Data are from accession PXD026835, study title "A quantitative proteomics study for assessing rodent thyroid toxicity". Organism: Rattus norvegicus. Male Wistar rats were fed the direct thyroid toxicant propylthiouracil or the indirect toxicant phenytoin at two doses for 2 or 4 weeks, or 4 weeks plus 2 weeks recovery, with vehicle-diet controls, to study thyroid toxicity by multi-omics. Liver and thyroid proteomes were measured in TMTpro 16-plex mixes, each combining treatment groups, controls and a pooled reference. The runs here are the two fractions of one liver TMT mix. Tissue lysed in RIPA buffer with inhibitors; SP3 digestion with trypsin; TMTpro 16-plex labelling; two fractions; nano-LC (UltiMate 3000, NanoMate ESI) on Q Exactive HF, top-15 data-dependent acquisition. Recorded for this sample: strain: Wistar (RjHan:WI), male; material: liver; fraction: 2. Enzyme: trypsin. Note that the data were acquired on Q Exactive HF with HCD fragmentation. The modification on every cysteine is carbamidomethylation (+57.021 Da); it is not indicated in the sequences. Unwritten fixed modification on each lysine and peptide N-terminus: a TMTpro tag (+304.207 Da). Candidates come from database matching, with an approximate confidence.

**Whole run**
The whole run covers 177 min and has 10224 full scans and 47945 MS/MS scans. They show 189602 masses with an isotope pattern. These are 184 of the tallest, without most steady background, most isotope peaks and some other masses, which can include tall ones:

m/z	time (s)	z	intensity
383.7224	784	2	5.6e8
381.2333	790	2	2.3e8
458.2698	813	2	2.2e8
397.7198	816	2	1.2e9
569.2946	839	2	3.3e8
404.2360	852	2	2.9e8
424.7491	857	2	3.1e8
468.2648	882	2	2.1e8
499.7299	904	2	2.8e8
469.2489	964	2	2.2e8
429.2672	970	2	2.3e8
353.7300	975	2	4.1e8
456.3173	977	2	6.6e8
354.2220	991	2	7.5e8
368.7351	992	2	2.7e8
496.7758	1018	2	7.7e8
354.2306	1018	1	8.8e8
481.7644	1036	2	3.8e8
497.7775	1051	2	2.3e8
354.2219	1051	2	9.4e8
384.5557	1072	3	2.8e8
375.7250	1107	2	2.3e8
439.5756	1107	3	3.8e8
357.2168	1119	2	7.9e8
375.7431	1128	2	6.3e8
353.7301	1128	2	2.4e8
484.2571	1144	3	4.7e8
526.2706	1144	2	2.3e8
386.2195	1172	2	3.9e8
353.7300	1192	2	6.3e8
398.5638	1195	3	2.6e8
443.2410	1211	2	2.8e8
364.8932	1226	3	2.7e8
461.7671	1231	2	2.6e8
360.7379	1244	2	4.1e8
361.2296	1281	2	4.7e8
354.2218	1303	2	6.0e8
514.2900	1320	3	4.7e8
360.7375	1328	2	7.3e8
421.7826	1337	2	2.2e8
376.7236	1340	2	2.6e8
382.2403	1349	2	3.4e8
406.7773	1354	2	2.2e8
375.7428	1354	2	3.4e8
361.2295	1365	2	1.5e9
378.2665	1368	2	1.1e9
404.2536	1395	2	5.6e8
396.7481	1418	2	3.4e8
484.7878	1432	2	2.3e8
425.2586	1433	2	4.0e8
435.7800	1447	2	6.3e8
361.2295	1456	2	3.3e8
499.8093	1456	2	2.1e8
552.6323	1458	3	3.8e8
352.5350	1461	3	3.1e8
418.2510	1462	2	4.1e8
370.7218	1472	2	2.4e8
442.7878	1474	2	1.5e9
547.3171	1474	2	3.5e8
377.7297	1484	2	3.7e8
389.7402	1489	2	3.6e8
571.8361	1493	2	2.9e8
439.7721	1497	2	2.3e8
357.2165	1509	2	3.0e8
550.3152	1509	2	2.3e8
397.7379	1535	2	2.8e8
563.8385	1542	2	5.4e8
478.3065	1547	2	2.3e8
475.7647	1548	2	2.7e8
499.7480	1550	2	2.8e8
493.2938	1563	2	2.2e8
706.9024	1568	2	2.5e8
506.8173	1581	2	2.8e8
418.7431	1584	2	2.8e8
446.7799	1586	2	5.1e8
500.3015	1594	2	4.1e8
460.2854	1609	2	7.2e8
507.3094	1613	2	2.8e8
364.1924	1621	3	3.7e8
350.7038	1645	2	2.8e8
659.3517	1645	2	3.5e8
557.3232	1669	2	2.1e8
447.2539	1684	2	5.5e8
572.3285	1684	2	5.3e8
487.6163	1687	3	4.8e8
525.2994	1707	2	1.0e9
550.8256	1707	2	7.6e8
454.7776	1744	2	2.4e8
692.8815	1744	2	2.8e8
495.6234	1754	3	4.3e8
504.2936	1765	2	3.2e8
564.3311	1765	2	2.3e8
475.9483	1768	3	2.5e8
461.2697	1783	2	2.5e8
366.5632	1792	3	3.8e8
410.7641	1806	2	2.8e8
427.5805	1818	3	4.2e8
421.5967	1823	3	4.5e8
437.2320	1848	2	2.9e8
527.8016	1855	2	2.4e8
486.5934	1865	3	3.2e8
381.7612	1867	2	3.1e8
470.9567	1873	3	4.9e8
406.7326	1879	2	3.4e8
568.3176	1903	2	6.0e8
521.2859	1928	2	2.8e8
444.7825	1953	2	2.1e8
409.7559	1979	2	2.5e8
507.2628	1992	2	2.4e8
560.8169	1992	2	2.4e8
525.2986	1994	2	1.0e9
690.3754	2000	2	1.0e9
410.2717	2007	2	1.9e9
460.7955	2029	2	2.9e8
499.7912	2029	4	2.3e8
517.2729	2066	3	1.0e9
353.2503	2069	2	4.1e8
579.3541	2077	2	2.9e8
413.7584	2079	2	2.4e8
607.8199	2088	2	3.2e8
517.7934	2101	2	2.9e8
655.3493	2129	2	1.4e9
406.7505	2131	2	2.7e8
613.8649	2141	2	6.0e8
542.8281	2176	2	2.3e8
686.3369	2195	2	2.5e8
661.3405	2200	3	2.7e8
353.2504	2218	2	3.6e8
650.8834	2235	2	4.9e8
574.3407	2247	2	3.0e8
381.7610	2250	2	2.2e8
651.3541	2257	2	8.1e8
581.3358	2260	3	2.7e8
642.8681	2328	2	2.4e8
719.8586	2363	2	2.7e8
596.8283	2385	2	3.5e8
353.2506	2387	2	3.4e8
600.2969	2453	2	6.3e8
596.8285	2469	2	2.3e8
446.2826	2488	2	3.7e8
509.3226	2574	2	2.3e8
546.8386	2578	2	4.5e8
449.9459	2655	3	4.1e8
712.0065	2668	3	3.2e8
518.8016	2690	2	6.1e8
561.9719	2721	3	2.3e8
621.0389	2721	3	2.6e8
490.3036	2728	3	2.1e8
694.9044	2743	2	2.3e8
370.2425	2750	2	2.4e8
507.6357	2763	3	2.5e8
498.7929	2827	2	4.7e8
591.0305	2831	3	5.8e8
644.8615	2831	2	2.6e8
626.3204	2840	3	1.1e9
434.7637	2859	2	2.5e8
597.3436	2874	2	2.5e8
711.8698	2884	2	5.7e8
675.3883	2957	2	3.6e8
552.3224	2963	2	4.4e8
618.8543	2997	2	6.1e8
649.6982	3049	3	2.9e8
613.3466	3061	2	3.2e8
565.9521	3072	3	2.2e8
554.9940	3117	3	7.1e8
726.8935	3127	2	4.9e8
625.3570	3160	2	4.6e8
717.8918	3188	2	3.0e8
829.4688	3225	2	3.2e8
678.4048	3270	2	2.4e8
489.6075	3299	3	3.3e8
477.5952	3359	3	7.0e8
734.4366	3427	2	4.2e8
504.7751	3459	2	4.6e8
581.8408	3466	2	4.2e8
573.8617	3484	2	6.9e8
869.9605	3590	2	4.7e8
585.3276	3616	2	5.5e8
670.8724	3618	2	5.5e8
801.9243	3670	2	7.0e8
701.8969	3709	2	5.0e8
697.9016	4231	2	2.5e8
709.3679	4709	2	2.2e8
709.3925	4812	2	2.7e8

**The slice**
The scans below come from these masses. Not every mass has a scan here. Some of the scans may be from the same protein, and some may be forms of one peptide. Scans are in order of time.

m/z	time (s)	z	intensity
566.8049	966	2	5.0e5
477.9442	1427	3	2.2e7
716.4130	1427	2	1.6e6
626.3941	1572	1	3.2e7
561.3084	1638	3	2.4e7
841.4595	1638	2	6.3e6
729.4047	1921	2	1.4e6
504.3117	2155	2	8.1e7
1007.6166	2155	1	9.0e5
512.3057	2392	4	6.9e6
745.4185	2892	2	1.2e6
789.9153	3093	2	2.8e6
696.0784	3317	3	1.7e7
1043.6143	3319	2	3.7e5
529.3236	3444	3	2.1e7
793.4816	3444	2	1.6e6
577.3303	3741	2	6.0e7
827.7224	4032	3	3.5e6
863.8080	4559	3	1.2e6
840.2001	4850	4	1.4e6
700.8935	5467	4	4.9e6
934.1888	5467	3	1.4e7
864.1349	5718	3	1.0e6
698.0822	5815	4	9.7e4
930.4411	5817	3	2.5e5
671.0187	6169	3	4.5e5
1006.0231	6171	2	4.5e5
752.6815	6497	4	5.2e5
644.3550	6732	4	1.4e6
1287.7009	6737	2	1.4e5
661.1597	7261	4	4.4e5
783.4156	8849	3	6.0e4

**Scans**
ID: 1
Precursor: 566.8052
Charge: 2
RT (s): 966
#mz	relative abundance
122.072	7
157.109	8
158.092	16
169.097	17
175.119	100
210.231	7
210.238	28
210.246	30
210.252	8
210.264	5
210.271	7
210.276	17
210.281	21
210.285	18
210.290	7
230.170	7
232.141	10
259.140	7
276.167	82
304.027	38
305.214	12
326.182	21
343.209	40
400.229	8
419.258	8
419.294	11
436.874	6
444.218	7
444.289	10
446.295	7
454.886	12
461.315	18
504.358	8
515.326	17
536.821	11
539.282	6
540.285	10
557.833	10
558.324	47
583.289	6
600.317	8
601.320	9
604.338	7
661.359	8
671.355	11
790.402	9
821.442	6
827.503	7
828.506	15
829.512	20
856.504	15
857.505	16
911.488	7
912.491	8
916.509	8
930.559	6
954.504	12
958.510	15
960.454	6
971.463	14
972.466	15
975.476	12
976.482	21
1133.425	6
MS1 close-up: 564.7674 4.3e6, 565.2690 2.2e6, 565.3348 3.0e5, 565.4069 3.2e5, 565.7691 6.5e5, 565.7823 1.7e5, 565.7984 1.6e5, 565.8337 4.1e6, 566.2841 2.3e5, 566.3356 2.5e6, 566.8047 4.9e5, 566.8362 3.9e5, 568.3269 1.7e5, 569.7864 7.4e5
Possible peptides:
- NGQGEPAR, 0.95
Peaks accounted for: 157.109: y1-H2O; 158.092: y1-NH3; 175.119: y1; 305.214: intact tag; 326.182: y3-NH3; 343.209: y3; 419.258: b1; 604.338: b3; 661.359: b4; 790.402: b5

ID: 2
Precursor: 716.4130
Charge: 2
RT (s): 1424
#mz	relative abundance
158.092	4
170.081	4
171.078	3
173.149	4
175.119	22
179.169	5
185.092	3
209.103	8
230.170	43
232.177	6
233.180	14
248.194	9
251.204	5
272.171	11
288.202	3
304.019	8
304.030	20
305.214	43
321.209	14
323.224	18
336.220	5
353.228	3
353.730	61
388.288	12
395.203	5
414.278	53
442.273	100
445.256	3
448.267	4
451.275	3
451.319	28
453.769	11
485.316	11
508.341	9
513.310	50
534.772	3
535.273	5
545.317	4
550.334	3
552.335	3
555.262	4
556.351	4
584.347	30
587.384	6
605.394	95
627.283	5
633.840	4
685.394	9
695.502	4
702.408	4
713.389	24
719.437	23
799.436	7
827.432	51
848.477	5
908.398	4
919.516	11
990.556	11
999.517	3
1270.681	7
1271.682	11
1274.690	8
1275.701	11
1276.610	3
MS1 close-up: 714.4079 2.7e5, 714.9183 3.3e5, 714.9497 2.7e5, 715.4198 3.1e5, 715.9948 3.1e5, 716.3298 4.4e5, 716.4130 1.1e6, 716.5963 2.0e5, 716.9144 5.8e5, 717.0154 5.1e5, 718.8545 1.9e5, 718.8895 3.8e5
Possible peptides:
- HAAENPGK, 0.99
Peaks accounted for: 305.214: intact tag; 414.278: a1; 442.273: b1; 451.319: y1; 485.316: a2; 508.341: y2; 513.310: b2; 556.351: a3; 584.347: b3; 587.384: y3-H2O; 605.394: y3; 685.394: a4; 702.408: y4-NH3; 713.389: b4; 719.437: y4; 799.436: a5; 827.432: b5; 848.477: y5; 919.516: y6; 990.556: y7

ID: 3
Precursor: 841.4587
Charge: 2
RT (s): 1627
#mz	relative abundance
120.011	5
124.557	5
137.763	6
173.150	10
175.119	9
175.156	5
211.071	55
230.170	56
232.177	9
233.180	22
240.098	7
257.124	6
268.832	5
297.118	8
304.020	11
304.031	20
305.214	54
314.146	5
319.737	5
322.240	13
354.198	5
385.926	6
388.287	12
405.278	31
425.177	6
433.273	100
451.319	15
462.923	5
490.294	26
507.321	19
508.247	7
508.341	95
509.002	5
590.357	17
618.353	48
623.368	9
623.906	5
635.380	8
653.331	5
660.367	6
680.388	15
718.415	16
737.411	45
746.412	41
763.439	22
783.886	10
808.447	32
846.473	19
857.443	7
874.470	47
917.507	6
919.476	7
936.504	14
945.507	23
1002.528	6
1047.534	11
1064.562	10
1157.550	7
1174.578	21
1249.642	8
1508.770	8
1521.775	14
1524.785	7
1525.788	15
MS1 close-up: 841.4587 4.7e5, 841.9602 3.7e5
Possible peptides:
- QGQQQAGGDGK, 0.99
Peaks accounted for: 257.124: internal QQ; 305.214: intact tag; 314.146: internal GQQ; 405.278: a1; 433.273: b1; 451.319: y1; 490.294: b2; 508.341: y2; 590.357: a3; 618.353: b3; 623.368: y3; 680.388: y4; 718.415: a4; 737.411: y5; 746.412: b4; 808.447: y6; 846.473: a5; 857.443: b5-NH3; 874.470: b5; 917.507: a6; 919.476: y7-NH3; 936.504: y7; 945.507: b6; 1002.528: b7; 1047.534: y8-NH3; 1064.562: y8; 1157.550: b9-NH3; 1174.578: b9; 1249.642: y10

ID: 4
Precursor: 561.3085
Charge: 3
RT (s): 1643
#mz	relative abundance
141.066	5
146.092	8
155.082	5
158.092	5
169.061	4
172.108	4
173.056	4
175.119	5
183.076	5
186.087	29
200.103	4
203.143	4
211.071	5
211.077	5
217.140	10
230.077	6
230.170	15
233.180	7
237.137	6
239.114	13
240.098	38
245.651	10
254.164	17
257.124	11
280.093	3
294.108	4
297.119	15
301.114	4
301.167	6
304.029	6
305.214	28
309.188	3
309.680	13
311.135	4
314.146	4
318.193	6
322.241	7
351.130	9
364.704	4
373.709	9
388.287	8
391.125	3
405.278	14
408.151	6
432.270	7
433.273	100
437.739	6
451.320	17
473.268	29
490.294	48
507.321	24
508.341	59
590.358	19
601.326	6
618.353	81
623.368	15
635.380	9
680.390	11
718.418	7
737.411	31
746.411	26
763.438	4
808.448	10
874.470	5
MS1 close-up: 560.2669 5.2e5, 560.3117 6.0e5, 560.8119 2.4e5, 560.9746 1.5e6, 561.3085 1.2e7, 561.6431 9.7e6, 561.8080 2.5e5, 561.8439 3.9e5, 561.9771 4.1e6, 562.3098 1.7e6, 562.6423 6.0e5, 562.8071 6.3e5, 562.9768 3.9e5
Same neutral mass as scan 3, at another charge and at about the same time. The peaks in common include scan 3's b4, b5, y1, y2, y3, y4, y5 and y6.
Possible peptides:
- QGQQQAGGDGK, 0.99
Peaks accounted for: 158.092: internal GQ-CO; 172.108: internal QA-CO; 173.056: internal GD; 186.087: internal GQ; 200.103: internal QA; 230.077: internal GGD; 257.124: internal QQ; 301.114: internal AGGD; 305.214: intact tag; 314.146: internal GQQ; 405.278: a1; 433.273: b1; 451.320: y1; 473.268: b2-NH3; 490.294: b2; 508.341: y2; 590.358: a3; 601.326: b3-NH3; 618.353: b3; 623.368: y3; 680.390: y4; 718.418: a4; 737.411: y5; 746.411: b4; 808.448: y6; 874.470: b5

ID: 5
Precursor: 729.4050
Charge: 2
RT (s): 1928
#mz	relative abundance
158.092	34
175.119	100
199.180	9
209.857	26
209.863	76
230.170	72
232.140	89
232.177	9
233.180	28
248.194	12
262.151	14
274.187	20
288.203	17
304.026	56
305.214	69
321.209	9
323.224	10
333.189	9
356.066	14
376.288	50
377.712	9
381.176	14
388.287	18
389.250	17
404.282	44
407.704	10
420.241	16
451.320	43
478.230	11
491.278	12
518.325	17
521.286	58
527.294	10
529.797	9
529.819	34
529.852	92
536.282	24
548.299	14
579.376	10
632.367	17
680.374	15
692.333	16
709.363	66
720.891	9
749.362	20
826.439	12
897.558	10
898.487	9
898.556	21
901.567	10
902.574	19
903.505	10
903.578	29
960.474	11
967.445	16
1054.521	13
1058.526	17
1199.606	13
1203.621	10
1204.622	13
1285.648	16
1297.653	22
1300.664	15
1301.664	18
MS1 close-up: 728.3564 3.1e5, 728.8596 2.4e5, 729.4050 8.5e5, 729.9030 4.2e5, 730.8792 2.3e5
Possible peptides:
- VNNSCQK, 0.90
Peaks accounted for: 305.214: intact tag; 376.288: a1; 404.282: b1; 451.320: y1; 518.325: b2; 579.376: y2; 632.367: b3; 720.891: precursor-NH3^2+; 826.439: y4; 1054.521: y6

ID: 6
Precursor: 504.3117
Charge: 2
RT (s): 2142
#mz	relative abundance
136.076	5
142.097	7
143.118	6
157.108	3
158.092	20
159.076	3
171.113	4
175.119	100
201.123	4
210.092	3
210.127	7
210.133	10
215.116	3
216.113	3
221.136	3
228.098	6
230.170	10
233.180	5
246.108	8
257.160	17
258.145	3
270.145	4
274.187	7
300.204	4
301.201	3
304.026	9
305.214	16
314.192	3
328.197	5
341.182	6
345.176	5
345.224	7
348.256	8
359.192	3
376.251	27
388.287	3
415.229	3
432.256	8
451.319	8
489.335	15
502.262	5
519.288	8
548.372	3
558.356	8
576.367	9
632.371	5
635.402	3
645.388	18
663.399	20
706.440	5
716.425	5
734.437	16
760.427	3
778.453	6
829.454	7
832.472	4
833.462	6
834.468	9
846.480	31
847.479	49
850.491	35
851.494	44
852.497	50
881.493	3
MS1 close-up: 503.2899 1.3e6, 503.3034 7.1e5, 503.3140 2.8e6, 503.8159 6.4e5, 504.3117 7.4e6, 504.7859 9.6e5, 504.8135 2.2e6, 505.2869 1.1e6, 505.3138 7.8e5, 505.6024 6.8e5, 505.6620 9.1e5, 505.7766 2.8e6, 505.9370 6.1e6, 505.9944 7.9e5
Possible peptides:
- AISSAVR, 0.99
Peaks accounted for: 143.118: internal AV-CO; 157.108: y1-H2O; 158.092: y1-NH3; 159.076: internal SA; 171.113: internal AV; 175.119: y1; 201.123: internal IS; 228.098: internal SSA-H2O; 246.108: internal SSA; 257.160: y2-NH3; 258.145: internal SAV; 274.187: y2; 305.214: intact tag; 328.197: y3-NH3; 345.176: internal SSAV; 345.224: y3; 348.256: a1; 359.192: internal ISSA; 376.251: b1; 415.229: y4-NH3; 432.256: y4; 489.335: b2; 502.262: y5-NH3; 519.288: y5; 548.372: a3; 558.356: b3-H2O; 576.367: b3; 632.371: y6; 635.402: a4; 645.388: b4-H2O; 663.399: b4; 706.440: a5; 716.425: b5-H2O; 734.437: b5

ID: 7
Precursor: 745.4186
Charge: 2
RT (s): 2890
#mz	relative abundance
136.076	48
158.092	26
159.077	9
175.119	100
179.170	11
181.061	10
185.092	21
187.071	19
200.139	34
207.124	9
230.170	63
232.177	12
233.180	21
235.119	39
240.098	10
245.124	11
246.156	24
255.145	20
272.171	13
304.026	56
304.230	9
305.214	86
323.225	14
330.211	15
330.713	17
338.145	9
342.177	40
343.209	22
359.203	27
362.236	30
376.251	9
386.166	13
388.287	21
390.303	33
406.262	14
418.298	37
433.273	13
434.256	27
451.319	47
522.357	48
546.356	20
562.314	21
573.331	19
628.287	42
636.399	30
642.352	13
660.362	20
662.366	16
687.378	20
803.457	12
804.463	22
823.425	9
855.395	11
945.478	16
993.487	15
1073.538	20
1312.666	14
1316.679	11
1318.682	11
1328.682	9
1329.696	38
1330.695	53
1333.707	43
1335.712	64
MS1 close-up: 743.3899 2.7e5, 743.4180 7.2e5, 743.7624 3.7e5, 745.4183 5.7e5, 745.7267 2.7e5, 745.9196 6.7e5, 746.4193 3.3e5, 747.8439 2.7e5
Possible peptides:
- IQAGEISQPSR, 0.99
Peaks accounted for: 158.092: y1-NH3; 175.119: y1; 245.124: y2-NH3; 305.214: intact tag; 342.177: y3-NH3; 359.203: y3; 390.303: a1; 418.298: b1; 546.356: b2; 687.378: y6; 803.457: b5

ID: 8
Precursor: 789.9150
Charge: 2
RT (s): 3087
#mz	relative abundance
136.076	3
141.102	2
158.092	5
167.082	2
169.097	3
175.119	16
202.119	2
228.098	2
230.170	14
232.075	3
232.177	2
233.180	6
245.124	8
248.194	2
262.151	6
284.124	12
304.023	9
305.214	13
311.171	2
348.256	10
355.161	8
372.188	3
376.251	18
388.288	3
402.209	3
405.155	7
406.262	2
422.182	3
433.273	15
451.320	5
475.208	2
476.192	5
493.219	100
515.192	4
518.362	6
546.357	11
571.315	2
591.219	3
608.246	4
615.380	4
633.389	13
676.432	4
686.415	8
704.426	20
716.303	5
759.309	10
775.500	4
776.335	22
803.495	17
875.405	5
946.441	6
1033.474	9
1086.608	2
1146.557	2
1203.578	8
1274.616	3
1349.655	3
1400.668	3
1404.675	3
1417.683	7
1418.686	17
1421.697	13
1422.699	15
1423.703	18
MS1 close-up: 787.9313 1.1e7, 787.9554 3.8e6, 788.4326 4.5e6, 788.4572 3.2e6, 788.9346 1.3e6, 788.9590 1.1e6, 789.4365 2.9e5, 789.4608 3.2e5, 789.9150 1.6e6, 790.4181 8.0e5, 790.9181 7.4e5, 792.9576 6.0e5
Possible peptides:
- AGLSAVPADACSR, 0.99
Peaks accounted for: 141.102: internal PA-CO; 158.092: y1-NH3; 169.097: internal PA; 175.119: y1; 232.075: internal AC; 245.124: y2-NH3; 262.151: y2; 284.124: internal PAD; 305.214: intact tag; 348.256: a1; 355.161: internal PADA; 376.251: b1; 405.155: y3-NH3; 422.182: y3; 433.273: b2; 475.208: y4-H2O; 476.192: y4-NH3; 493.219: y4; 515.192: internal PADAC; 518.362: a3; 546.357: b3; 591.219: y5-NH3; 608.246: y5; 615.380: b4-H2O; 633.389: b4; 676.432: a5; 686.415: b5-H2O; 704.426: b5; 759.309: y7-NH3; 775.500: a6; 776.335: y7; 803.495: b6; 875.405: y8; 946.441: y9; 1033.474: y10; 1086.608: b9; 1146.557: y11; 1203.578: y12

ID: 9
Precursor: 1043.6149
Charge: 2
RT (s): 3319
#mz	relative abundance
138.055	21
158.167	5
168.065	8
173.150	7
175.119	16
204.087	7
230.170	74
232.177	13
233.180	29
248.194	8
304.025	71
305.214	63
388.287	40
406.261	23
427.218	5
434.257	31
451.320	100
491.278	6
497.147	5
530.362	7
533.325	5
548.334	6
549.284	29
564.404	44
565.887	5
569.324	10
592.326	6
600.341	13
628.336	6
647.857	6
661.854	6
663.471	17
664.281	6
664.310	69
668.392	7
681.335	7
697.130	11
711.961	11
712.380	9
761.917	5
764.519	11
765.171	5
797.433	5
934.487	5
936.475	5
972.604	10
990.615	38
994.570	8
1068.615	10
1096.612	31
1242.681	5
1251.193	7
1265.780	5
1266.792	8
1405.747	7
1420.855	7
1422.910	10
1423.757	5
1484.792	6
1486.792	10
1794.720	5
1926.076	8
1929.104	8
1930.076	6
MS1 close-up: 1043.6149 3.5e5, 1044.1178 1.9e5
Possible peptides:
- EDDKPETVIK, 0.99
Peaks accounted for: 305.214: intact tag; 406.261: a1; 427.218: internal PETV; 434.257: b1; 451.320: y1; 530.362: internal KP; 548.334: internal DK; 549.284: b2; 564.404: y2; 661.854: b6^2+; 663.471: y3; 664.310: b3; 711.961: y7^2+; 712.380: b7^2+; 761.917: b8^2+; 764.519: y4; 972.604: y6-H2O; 990.615: y6; 1068.615: a4; 1096.612: b4; 1405.747: b7-H2O; 1422.910: y7; 1423.757: b7

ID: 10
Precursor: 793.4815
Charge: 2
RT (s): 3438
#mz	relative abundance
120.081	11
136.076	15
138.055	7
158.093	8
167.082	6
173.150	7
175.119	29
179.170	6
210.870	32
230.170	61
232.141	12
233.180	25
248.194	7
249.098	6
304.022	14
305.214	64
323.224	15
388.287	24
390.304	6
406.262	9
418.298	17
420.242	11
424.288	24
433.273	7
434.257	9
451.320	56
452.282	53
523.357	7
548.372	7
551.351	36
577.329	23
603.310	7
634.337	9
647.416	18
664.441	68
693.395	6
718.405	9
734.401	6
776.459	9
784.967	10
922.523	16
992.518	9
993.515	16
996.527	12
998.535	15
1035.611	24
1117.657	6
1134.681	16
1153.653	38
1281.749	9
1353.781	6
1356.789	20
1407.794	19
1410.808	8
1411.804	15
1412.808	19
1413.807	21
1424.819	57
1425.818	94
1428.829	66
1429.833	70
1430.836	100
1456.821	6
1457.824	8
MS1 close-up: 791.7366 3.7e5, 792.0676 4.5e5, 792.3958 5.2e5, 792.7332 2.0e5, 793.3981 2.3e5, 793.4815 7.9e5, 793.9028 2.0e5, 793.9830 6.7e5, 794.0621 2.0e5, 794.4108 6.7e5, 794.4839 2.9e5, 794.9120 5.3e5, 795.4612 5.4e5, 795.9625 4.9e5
Possible peptides:
- FVLEEGRK, 0.99
Peaks accounted for: 120.081: F immonium; 305.214: intact tag; 424.288: a1; 451.320: y1; 452.282: b1; 523.357: a2; 551.351: b2; 647.416: y3-NH3; 664.441: b3; 776.459: y4-NH3; 784.967: precursor-NH3^2+; 922.523: b5; 1035.611: y6; 1117.657: y7-NH3; 1134.681: y7

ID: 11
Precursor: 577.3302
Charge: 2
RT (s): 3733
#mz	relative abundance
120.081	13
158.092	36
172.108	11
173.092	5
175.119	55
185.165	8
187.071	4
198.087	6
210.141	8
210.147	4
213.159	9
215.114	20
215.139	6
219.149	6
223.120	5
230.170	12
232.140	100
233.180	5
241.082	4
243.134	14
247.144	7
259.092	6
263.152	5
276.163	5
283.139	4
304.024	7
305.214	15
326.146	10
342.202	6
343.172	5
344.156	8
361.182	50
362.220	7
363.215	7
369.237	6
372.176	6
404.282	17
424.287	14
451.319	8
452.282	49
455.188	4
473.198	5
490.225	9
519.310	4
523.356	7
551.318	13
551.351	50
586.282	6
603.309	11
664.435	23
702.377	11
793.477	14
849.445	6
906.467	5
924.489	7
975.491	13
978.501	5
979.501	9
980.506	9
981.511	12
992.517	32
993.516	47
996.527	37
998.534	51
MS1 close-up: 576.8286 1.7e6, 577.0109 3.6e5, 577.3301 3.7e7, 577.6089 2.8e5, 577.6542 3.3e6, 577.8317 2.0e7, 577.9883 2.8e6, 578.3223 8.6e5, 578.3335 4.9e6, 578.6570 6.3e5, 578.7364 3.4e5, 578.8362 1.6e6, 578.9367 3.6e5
Relative to scan 10, the neutral mass is about 432.30 Da lighter. Recurring here: that scan's b1, b2 and b3. Moved by the same mass: that scan's y6 to 603.309 (y5 here), y7 to 702.377 (y6 here).
Possible peptides:
- FVLEEGR, 0.99
Peaks accounted for: 120.081: F immonium; 158.092: y1-NH3; 175.119: y1; 185.165: internal VL-CO; 187.071: internal EG; 213.159: internal VL; 215.114: y2-NH3; 215.139: internal LE-CO; 232.140: y2; 241.082: internal EE-H2O; 243.134: internal LE; 259.092: internal EE; 305.214: intact tag; 342.202: internal VLE; 343.172: y3-H2O; 344.156: y3-NH3; 361.182: y3; 372.176: internal LEE; 424.287: a1; 452.282: b1; 473.198: y4-NH3; 490.225: y4; 523.356: a2; 551.351: b2; 586.282: y5-NH3; 603.309: y5; 664.435: b3; 702.377: y6; 793.477: b4

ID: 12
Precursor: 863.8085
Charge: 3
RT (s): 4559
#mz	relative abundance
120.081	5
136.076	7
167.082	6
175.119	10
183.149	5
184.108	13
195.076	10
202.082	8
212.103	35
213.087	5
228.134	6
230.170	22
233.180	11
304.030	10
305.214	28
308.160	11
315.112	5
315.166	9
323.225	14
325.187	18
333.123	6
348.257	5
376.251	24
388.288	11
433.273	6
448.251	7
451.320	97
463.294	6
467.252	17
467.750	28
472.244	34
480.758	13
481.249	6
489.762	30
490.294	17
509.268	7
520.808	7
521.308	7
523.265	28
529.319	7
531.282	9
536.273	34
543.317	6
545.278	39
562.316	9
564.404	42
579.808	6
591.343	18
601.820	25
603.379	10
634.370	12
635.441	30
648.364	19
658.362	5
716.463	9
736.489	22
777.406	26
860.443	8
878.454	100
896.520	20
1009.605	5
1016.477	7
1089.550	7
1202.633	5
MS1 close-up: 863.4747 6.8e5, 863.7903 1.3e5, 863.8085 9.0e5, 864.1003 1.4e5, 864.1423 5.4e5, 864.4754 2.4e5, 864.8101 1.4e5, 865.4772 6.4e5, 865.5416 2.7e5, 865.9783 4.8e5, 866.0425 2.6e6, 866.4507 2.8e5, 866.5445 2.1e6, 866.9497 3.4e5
Possible peptides:
- AGGTGEM[+15.9949]TQLLNSLCTAIK, 0.75
- AGGTGETM[+15.9949]QLLNSLCTAIK, 0.10
These differ by one swap of neighbours.
Peaks accounted for, taking the likeliest candidate: 305.214: intact tag; 315.112: internal CTA-H2O; 315.166: internal LNS; 333.123: internal CTA; 348.257: a1; 376.251: b1; 433.273: b2; 451.320: y1; 490.294: b3; 564.404: y2; 591.343: b4; 635.441: y3; 648.364: b5; 736.489: y4; 777.406: b6; 860.443: b7-CH4SO; 896.520: y5; 1009.605: y6; 1089.550: b9-CH4SO; 1202.633: b10-CH4SO

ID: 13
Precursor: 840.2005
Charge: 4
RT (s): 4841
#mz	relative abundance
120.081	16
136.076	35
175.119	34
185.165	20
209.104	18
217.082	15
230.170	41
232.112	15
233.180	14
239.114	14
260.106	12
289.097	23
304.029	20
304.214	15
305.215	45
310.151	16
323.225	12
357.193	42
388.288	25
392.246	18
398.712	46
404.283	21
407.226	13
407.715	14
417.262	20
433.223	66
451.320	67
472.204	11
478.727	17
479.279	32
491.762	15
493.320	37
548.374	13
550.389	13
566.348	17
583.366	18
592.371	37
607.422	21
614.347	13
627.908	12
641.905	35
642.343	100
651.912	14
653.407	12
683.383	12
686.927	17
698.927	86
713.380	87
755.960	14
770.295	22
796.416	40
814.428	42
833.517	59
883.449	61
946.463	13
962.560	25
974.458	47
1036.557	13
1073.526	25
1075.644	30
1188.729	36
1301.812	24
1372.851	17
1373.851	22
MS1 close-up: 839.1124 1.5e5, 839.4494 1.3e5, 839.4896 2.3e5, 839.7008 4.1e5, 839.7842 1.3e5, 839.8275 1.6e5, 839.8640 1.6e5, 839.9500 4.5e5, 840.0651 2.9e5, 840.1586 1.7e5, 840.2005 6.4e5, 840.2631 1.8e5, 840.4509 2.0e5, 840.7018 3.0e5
Possible peptides:
- SSYATCVLVSEEDTHAIIIEPEKR picked at isotope +2, 0.99
Peaks accounted for: 136.076: Y immonium; 175.119: y1; 209.104: internal HA; 217.082: internal SE; 232.112: internal CV-CO; 239.114: internal TH; 260.106: internal CV; 304.214: y2^2+; 305.215: intact tag; 310.151: internal THA; 392.246: b1; 417.262: y4^2+; 479.279: b2; 607.422: y2; 614.347: a3; 642.343: b3; 686.927: y9^2+; 713.380: b4; 796.416: b5-H2O; 814.428: b5; 833.517: y4; 946.463: a6; 962.560: y5; 974.458: b6; 1073.526: b7; 1075.644: y6; 1188.729: y7; 1301.812: y8; 1372.851: y9; 1373.851: y9 13C

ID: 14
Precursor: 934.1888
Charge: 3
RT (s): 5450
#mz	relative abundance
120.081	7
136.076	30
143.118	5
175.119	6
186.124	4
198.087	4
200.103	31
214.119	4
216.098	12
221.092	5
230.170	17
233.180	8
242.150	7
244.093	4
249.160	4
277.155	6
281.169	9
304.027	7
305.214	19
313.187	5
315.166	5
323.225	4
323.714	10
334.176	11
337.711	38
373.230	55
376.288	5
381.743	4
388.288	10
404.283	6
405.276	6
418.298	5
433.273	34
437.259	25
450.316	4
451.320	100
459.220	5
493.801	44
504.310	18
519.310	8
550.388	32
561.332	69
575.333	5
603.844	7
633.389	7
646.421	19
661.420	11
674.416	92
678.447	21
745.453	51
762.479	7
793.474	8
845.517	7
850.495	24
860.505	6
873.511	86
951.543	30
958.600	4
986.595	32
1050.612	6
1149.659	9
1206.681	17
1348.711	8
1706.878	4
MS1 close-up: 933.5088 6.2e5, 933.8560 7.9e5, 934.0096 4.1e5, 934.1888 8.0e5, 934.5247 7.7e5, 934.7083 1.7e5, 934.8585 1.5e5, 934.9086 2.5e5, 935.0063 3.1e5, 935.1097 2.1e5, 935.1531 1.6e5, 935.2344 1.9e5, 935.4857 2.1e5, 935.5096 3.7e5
Possible peptides:
- QAGIAQLYGIAGSTNVTGDQVK picked at isotope +1, 0.98
Peaks accounted for: 136.076: Y immonium; 186.124: internal NV-CO; 198.087: internal TN-H2O; 200.103: internal AQ; 214.119: internal NV; 216.098: internal TN; 221.092: internal YG; 242.150: internal QL; 244.093: internal DQ; 249.160: internal LY-CO; 277.155: internal LY; 305.214: intact tag; 313.187: internal IAQ; 315.166: internal TNV; 334.176: internal LYG; 405.276: a1; 433.273: b1; 451.320: y1; 504.310: b2; 550.388: y2; 561.332: b3; 646.421: a4; 661.420: y3-NH3; 674.416: b4; 678.447: y3; 745.453: b5; 793.474: y4; 845.517: a6; 850.495: y5; 873.511: b6; 951.543: y6; 958.600: a7; 986.595: b7; 1050.612: y7; 1149.659: b8; 1206.681: b9

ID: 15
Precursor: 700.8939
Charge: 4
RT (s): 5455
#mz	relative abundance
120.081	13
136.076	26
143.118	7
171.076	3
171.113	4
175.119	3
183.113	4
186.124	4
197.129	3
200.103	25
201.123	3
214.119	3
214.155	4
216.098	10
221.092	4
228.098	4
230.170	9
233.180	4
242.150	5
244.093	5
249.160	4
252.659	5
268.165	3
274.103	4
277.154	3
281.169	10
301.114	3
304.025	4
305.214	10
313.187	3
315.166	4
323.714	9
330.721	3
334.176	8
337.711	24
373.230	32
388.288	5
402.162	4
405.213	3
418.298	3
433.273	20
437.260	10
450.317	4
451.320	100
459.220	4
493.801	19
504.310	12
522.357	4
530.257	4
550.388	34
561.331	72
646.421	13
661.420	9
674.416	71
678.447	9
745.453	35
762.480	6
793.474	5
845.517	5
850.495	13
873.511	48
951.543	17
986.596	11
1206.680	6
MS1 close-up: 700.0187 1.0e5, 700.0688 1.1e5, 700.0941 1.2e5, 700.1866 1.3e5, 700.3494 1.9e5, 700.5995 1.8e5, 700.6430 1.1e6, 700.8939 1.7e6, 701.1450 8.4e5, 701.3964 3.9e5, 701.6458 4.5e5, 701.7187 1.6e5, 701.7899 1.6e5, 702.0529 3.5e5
Possible peptides:
- QAGIAQLYGIAGSTNVTGDQVK picked at isotope +1, 0.99
Peaks accounted for: 136.076: Y immonium; 143.118: internal GI-CO; 171.113: internal GI; 183.113: internal VT-H2O; 186.124: internal NV-CO; 200.103: internal AQ; 201.123: internal VT; 214.119: internal NV; 214.155: internal QL-CO; 216.098: internal TN; 221.092: internal YG; 242.150: internal QL; 244.093: internal DQ; 249.160: internal LY-CO; 274.103: internal TGD; 277.154: internal LY; 301.114: internal GDQ; 305.214: intact tag; 313.187: internal IAQ; 315.166: internal TNV; 334.176: internal LYG; 402.162: internal TGDQ; 405.213: internal QLY; 433.273: b1; 451.320: y1; 504.310: b2; 550.388: y2; 561.331: b3; 646.421: a4; 661.420: y3-NH3; 674.416: b4; 678.447: y3; 745.453: b5; 793.474: y4; 845.517: a6; 850.495: y5; 873.511: b6; 951.543: y6; 986.596: b7; 1206.680: b9

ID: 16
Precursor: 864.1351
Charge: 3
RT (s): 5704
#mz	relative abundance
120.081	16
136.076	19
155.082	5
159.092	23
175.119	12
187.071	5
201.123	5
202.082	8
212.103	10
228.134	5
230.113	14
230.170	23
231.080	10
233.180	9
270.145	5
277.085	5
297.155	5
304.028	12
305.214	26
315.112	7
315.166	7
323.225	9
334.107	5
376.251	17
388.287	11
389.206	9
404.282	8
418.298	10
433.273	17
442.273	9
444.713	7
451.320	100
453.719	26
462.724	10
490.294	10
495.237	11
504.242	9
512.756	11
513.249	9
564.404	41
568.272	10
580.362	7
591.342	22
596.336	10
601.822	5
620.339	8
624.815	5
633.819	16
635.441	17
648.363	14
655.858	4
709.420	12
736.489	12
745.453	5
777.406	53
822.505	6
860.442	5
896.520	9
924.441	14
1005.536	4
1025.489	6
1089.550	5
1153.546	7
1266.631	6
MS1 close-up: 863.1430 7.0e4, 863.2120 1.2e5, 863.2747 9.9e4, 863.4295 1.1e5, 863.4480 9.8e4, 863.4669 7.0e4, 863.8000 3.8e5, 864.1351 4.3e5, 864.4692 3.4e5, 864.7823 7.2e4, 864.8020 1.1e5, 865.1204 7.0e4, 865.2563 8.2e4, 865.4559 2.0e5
Possible peptides:
- AGGTGEM[+15.9949]TQLLNSLCTAIK picked at isotope +1, 0.99
Peaks accounted for: 187.071: internal GE; 201.123: internal SL; 202.082: internal NS; 212.103: internal TQ-H2O; 228.134: internal LN; 230.113: internal TQ; 277.085: internal EM[+15.9949]; 297.155: internal LNS-H2O; 305.214: intact tag; 315.166: internal LNS; 334.107: internal GEM[+15.9949]; 376.251: b1; 433.273: b2; 451.320: y1; 490.294: b3; 564.404: y2; 591.342: b4; 635.441: y3; 648.363: b5; 736.489: y4; 777.406: b6; 860.442: b7-CH4SO; 896.520: y5; 924.441: b7; 1025.489: b8; 1089.550: b9-CH4SO; 1153.546: b9; 1266.631: b10

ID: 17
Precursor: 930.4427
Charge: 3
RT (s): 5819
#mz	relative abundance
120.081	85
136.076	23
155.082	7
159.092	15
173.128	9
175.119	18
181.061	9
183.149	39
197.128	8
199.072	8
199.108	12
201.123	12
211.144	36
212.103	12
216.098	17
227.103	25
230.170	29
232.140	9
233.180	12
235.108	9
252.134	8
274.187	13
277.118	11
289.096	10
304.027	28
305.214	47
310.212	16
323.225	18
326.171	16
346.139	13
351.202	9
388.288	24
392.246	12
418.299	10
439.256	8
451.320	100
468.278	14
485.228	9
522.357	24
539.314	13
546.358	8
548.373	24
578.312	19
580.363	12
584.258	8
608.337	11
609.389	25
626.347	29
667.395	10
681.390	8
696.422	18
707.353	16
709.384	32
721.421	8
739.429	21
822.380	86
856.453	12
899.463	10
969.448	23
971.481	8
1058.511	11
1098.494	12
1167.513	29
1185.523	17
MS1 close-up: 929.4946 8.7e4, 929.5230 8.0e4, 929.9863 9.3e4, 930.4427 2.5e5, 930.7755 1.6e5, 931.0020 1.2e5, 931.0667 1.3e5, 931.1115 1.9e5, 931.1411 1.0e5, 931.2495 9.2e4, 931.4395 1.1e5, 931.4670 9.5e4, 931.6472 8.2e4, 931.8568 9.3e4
Possible peptides:
- SGEEDFESLASQFSDCSSAK, 0.99
Peaks accounted for: 120.081: F immonium; 305.214: intact tag; 392.246: b1; 451.320: y1; 522.357: y2; 578.312: b3; 609.389: y3; 696.422: y4; 707.353: b4; 822.380: b5; 856.453: y5; 969.448: b6; 971.481: y6; 1058.511: y7; 1098.494: b7; 1167.513: b8-H2O; 1185.523: b8

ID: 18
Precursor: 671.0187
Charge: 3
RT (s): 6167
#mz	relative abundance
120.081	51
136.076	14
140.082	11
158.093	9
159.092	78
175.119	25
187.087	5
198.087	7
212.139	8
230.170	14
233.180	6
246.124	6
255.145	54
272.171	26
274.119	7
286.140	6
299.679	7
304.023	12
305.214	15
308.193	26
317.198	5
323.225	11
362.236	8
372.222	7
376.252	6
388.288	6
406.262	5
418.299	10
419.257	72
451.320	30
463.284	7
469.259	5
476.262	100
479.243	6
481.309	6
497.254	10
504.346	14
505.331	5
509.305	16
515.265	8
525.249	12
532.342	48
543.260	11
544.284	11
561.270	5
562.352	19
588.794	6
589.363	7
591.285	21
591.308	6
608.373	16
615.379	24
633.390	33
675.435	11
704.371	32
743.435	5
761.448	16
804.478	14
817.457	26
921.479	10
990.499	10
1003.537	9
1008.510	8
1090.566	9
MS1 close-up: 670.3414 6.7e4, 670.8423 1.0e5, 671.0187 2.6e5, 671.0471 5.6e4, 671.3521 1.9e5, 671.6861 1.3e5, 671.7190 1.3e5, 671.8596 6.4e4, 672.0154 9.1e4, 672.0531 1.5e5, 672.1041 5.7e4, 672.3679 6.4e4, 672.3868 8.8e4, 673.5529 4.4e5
Possible peptides:
- NLTQCSWLLDGFPR, 0.99
Peaks accounted for: 120.081: F immonium; 158.093: y1-NH3; 159.092: W immonium; 175.119: y1; 246.124: internal SW-CO; 255.145: y2-NH3; 272.171: y2; 274.119: internal SW; 286.140: internal LDG; 305.214: intact tag; 419.257: b1; 476.262: y4; 504.346: a2; 532.342: b2; 591.285: y5; 615.379: b3-H2O; 633.390: b3; 704.371: y6; 743.435: b4-H2O; 761.448: b4; 817.457: y7; 921.479: b5; 990.499: b6-H2O; 1003.537: y8; 1008.510: b6; 1090.566: y9
Further peaks fit a co-eluting peptide: ASVLELSTTFLPQGSR (3+), giving 463.284: b2; 544.284: y5; 562.352: b3; 675.435: b4; 804.478: b5

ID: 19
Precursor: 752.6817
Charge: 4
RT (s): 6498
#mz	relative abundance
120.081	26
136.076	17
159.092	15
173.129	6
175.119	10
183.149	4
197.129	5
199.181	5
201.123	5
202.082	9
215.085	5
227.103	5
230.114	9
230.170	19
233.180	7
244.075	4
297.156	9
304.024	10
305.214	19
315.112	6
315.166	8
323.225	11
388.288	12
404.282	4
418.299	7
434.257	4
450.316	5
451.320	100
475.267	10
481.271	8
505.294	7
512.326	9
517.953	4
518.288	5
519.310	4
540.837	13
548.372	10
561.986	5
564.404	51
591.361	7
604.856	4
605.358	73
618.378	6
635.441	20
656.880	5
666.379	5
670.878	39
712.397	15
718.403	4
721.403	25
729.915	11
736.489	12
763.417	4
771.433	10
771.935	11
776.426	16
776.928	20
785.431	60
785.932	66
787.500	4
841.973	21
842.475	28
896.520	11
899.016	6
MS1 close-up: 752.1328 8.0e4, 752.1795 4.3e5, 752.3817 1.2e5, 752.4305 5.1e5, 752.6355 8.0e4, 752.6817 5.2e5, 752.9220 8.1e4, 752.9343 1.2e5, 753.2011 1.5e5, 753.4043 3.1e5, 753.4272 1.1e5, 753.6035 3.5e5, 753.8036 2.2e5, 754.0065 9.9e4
Possible peptides:
- KAGGTGEMTQLLNSLCTAIK picked at isotope +2, 0.99
Peaks accounted for: 173.129: internal SL-CO; 201.123: internal SL; 202.082: internal NS; 230.114: internal TQ; 297.156: internal LNS-H2O; 305.214: intact tag; 315.166: internal LNS; 451.320: y1; 512.326: b5^2+; 540.837: b6^2+; 564.404: y2; 605.358: b7^2+; 635.441: y3; 670.878: b8^2+; 712.397: b9-H2O^2+; 721.403: b9^2+; 736.489: y4; 776.426: b10-H2O^2+; 776.928: b10-H2O^2+ 13C; 785.431: b10^2+; 785.932: b10^2+ 13C; 841.973: b11^2+; 842.475: b11^2+ 13C; 896.520: y5

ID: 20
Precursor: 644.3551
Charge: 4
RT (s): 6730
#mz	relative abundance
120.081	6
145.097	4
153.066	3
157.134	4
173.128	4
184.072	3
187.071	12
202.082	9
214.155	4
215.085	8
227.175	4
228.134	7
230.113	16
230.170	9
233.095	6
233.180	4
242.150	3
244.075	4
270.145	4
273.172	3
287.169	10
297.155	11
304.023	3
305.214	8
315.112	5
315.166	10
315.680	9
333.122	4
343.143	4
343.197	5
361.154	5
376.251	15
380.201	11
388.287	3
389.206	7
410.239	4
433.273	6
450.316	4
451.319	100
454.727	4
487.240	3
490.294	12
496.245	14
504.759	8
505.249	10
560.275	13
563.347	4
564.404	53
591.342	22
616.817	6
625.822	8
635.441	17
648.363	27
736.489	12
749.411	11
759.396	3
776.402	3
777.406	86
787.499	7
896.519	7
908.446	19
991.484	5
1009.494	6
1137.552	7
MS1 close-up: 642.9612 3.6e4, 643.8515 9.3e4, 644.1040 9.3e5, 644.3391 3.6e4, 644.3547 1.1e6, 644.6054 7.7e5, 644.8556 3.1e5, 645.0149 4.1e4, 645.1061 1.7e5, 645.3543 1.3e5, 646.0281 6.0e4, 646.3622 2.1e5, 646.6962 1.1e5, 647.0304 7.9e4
Possible peptides:
- AGGTGEMTQLLNSLCTAIK picked at isotope +1, 0.99
Peaks accounted for: 184.072: internal NS-H2O; 187.071: internal GE; 202.082: internal NS; 214.155: internal QL-CO; 215.085: internal MT-H2O; 227.175: internal LL; 228.134: internal LN; 230.113: internal TQ; 233.095: internal MT; 242.150: internal QL; 297.155: internal LNS-H2O; 305.214: intact tag; 315.112: internal CTA-H2O; 315.166: internal LNS; 333.122: internal CTA; 343.143: internal MTQ-H2O; 343.197: internal TQL; 361.154: internal MTQ; 376.251: b1; 433.273: b2; 451.319: y1; 490.294: b3; 563.347: a4; 564.404: y2; 591.342: b4; 635.441: y3; 648.363: b5; 736.489: y4; 749.411: a6; 759.396: b6-H2O; 777.406: b6; 896.519: y5; 908.446: b7; 991.484: b8-H2O; 1009.494: b8; 1137.552: b9

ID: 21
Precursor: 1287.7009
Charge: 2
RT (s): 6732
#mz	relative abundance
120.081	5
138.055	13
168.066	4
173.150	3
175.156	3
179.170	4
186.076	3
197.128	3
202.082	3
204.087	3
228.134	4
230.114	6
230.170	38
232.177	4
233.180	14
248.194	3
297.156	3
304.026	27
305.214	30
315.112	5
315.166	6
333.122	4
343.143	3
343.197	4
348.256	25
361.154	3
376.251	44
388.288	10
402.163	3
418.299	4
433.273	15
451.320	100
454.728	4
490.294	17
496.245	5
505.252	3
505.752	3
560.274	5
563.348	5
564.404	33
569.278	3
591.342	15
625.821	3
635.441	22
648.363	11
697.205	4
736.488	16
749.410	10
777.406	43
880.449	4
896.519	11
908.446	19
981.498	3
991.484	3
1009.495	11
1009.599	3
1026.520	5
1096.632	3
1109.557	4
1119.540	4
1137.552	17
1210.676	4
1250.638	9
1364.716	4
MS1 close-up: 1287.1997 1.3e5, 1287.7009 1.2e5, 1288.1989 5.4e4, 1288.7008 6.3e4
Possible peptides:
- AGGTGEMTQLLNSLCTAIK picked at isotope +1, 0.99
Peaks accounted for: 202.082: internal NS; 228.134: internal LN; 230.114: internal TQ; 297.156: internal LNS-H2O; 305.214: intact tag; 315.112: internal CTA-H2O; 315.166: internal LNS; 333.122: internal CTA; 343.143: internal MTQ-H2O; 343.197: internal TQL; 348.256: a1; 361.154: internal MTQ; 376.251: b1; 433.273: b2; 451.320: y1; 490.294: b3; 563.348: a4; 564.404: y2; 591.342: b4; 635.441: y3; 648.363: b5; 736.488: y4; 749.410: a6; 777.406: b6; 880.449: a7; 896.519: y5; 908.446: b7; 981.498: a8; 991.484: b8-H2O; 1009.495: b8; 1009.599: y6; 1096.632: y7; 1109.557: a9; 1119.540: b9-H2O; 1137.552: b9; 1210.676: y8; 1250.638: b10

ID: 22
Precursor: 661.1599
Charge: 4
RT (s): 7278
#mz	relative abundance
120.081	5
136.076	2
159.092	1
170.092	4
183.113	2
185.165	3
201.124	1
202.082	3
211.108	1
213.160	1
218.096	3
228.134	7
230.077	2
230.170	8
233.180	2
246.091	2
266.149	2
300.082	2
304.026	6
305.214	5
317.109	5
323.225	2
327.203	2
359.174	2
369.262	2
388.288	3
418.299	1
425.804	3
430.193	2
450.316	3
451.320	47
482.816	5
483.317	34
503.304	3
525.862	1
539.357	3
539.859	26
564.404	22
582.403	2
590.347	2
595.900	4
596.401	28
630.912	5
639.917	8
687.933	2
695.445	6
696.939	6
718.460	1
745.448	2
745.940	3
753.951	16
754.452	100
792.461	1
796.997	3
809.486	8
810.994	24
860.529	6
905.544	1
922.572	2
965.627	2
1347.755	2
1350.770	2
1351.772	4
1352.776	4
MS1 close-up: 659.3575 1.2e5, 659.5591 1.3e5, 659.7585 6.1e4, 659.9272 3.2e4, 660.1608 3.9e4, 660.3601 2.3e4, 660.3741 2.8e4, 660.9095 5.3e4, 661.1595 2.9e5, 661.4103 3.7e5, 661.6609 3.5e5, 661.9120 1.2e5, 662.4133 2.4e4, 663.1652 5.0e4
Possible peptides:
- KLDILSNDLVINMLK, 0.99
Peaks accounted for: 183.113: internal LS-H2O; 185.165: internal LV-CO; 201.124: internal LS; 202.082: internal SN; 213.160: internal LV; 218.096: internal NM-CO; 228.134: internal IN; 230.077: internal ND; 246.091: internal NM; 305.214: intact tag; 317.109: internal SND; 327.203: internal VIN; 359.174: internal INM; 369.262: b1^2+; 425.804: b2^2+; 430.193: internal LSND; 451.320: y1; 483.317: b3^2+; 539.859: b4^2+; 564.404: y2; 596.401: b5^2+; 630.912: b6-H2O^2+; 639.917: b6^2+; 687.933: b7-H2O^2+; 695.445: y3; 696.939: b7^2+; 745.448: b8-H2O^2+; 745.940: b8-NH3^2+; 754.452: b8^2+; 792.461: y4-NH3; 809.486: y4; 810.994: b9^2+; 860.529: b10^2+; 905.544: y5-NH3; 922.572: y5; 965.627: b3

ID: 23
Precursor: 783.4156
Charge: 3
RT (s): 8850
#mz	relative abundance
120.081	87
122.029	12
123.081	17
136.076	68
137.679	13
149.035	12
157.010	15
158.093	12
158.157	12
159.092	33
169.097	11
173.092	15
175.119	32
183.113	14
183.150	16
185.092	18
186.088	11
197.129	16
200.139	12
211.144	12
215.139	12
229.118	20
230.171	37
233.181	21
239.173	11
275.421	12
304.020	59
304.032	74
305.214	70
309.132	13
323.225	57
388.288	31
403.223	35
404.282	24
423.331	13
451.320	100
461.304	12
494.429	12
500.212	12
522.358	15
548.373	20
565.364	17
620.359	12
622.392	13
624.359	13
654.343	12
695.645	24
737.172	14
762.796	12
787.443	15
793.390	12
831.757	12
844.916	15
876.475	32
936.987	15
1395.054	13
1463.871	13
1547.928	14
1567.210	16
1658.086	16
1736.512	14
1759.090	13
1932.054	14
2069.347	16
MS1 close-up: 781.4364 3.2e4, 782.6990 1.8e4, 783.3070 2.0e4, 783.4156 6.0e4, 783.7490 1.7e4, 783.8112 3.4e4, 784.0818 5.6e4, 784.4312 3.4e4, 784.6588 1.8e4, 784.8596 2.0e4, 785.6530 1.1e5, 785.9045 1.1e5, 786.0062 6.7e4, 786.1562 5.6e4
Possible peptides: no peptide assigned

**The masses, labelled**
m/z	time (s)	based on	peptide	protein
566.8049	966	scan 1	NGQGEPAR	Pin1
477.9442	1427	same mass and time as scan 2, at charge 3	HAAENPGK	Hnrnpu
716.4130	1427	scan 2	HAAENPGK	Hnrnpu
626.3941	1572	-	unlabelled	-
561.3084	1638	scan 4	QGQQQAGGDGK	Hnrnpu
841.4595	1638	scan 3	QGQQQAGGDGK	Hnrnpu
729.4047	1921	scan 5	VNNSCQK	Cmas
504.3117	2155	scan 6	AISSAVR	Fbp1 (or a close relative)
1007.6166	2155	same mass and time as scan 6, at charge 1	AISSAVR	Fbp1 (or a close relative)
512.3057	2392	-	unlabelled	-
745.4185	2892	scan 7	IQAGEISQPSR	Pym1
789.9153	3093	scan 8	AGLSAVPADACSR	a variant or close relative of Cmas
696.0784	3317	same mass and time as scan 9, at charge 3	EDDKPETVIK	Ak3
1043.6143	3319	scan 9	EDDKPETVIK	Ak3
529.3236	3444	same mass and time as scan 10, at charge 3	FVLEEGRK	Fbp1
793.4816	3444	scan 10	FVLEEGRK	Fbp1
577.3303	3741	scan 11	FVLEEGR	Fbp1
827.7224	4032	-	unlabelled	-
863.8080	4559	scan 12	AGGTGEM[+15.9949]TQLLNSLCTAIK (uncertain)	Fbp1, if the peptide is right
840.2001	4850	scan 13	SSYATCVLVSEEDTHAIIIEPEKR picked at isotope +2	Fbp1
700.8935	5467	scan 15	QAGIAQLYGIAGSTNVTGDQVK picked at isotope +1	Fbp1
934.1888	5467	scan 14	QAGIAQLYGIAGSTNVTGDQVK picked at isotope +1	Fbp1
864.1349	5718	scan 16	AGGTGEM[+15.9949]TQLLNSLCTAIK picked at isotope +1	Fbp1
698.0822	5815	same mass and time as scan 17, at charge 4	SGEEDFESLASQFSDCSSAK	Pin1
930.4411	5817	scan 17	SGEEDFESLASQFSDCSSAK	Pin1
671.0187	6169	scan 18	NLTQCSWLLDGFPR	Ak3
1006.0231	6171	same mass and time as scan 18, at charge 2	NLTQCSWLLDGFPR	Ak3
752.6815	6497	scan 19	KAGGTGEMTQLLNSLCTAIK picked at isotope +2	Fbp1
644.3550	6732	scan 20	AGGTGEMTQLLNSLCTAIK picked at isotope +1	Fbp1
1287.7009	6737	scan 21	AGGTGEMTQLLNSLCTAIK picked at isotope +1	Fbp1
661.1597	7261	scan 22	KLDILSNDLVINMLK	Fbp1
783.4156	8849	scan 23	unlabelled	-

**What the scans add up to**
- Scans 1 and 17: 2 peptides of Peptidyl-prolyl cis-trans isomerase (Pin1, B0BNL2). These scans cover residues 49-56 and 100-119 of its 165 residues.
- Scans 2, 3 and 4: 2 peptides of Heterogeneous nuclear ribonucleoprotein U (Hnrnpu, Q6IMY8). These scans cover residues 198-208 and 491-498 of its 798 residues.
- Scans 5 and 8: 2 peptides of N-acylneuraminate cytidylyltransferase (Cmas, P69060) or of its close relatives.
- Scans 6, 10, 11, 13, 14, 15, 16, 19, 20, 21 and 22: 8 peptides of Fructose-1,6-bisphosphatase 1 (Fbp1, P19112). These scans cover residues 17-111 of its 363 residues. 1 of the peptides could also come from a close relative. Scan 12 may belong here too.
- Scans 9 and 18: 2 peptides of GTP:AMP phosphotransferase AK3, mitochondrial (Ak3, P29411). These scans cover residues 81-94 and 162-171 of its 227 residues.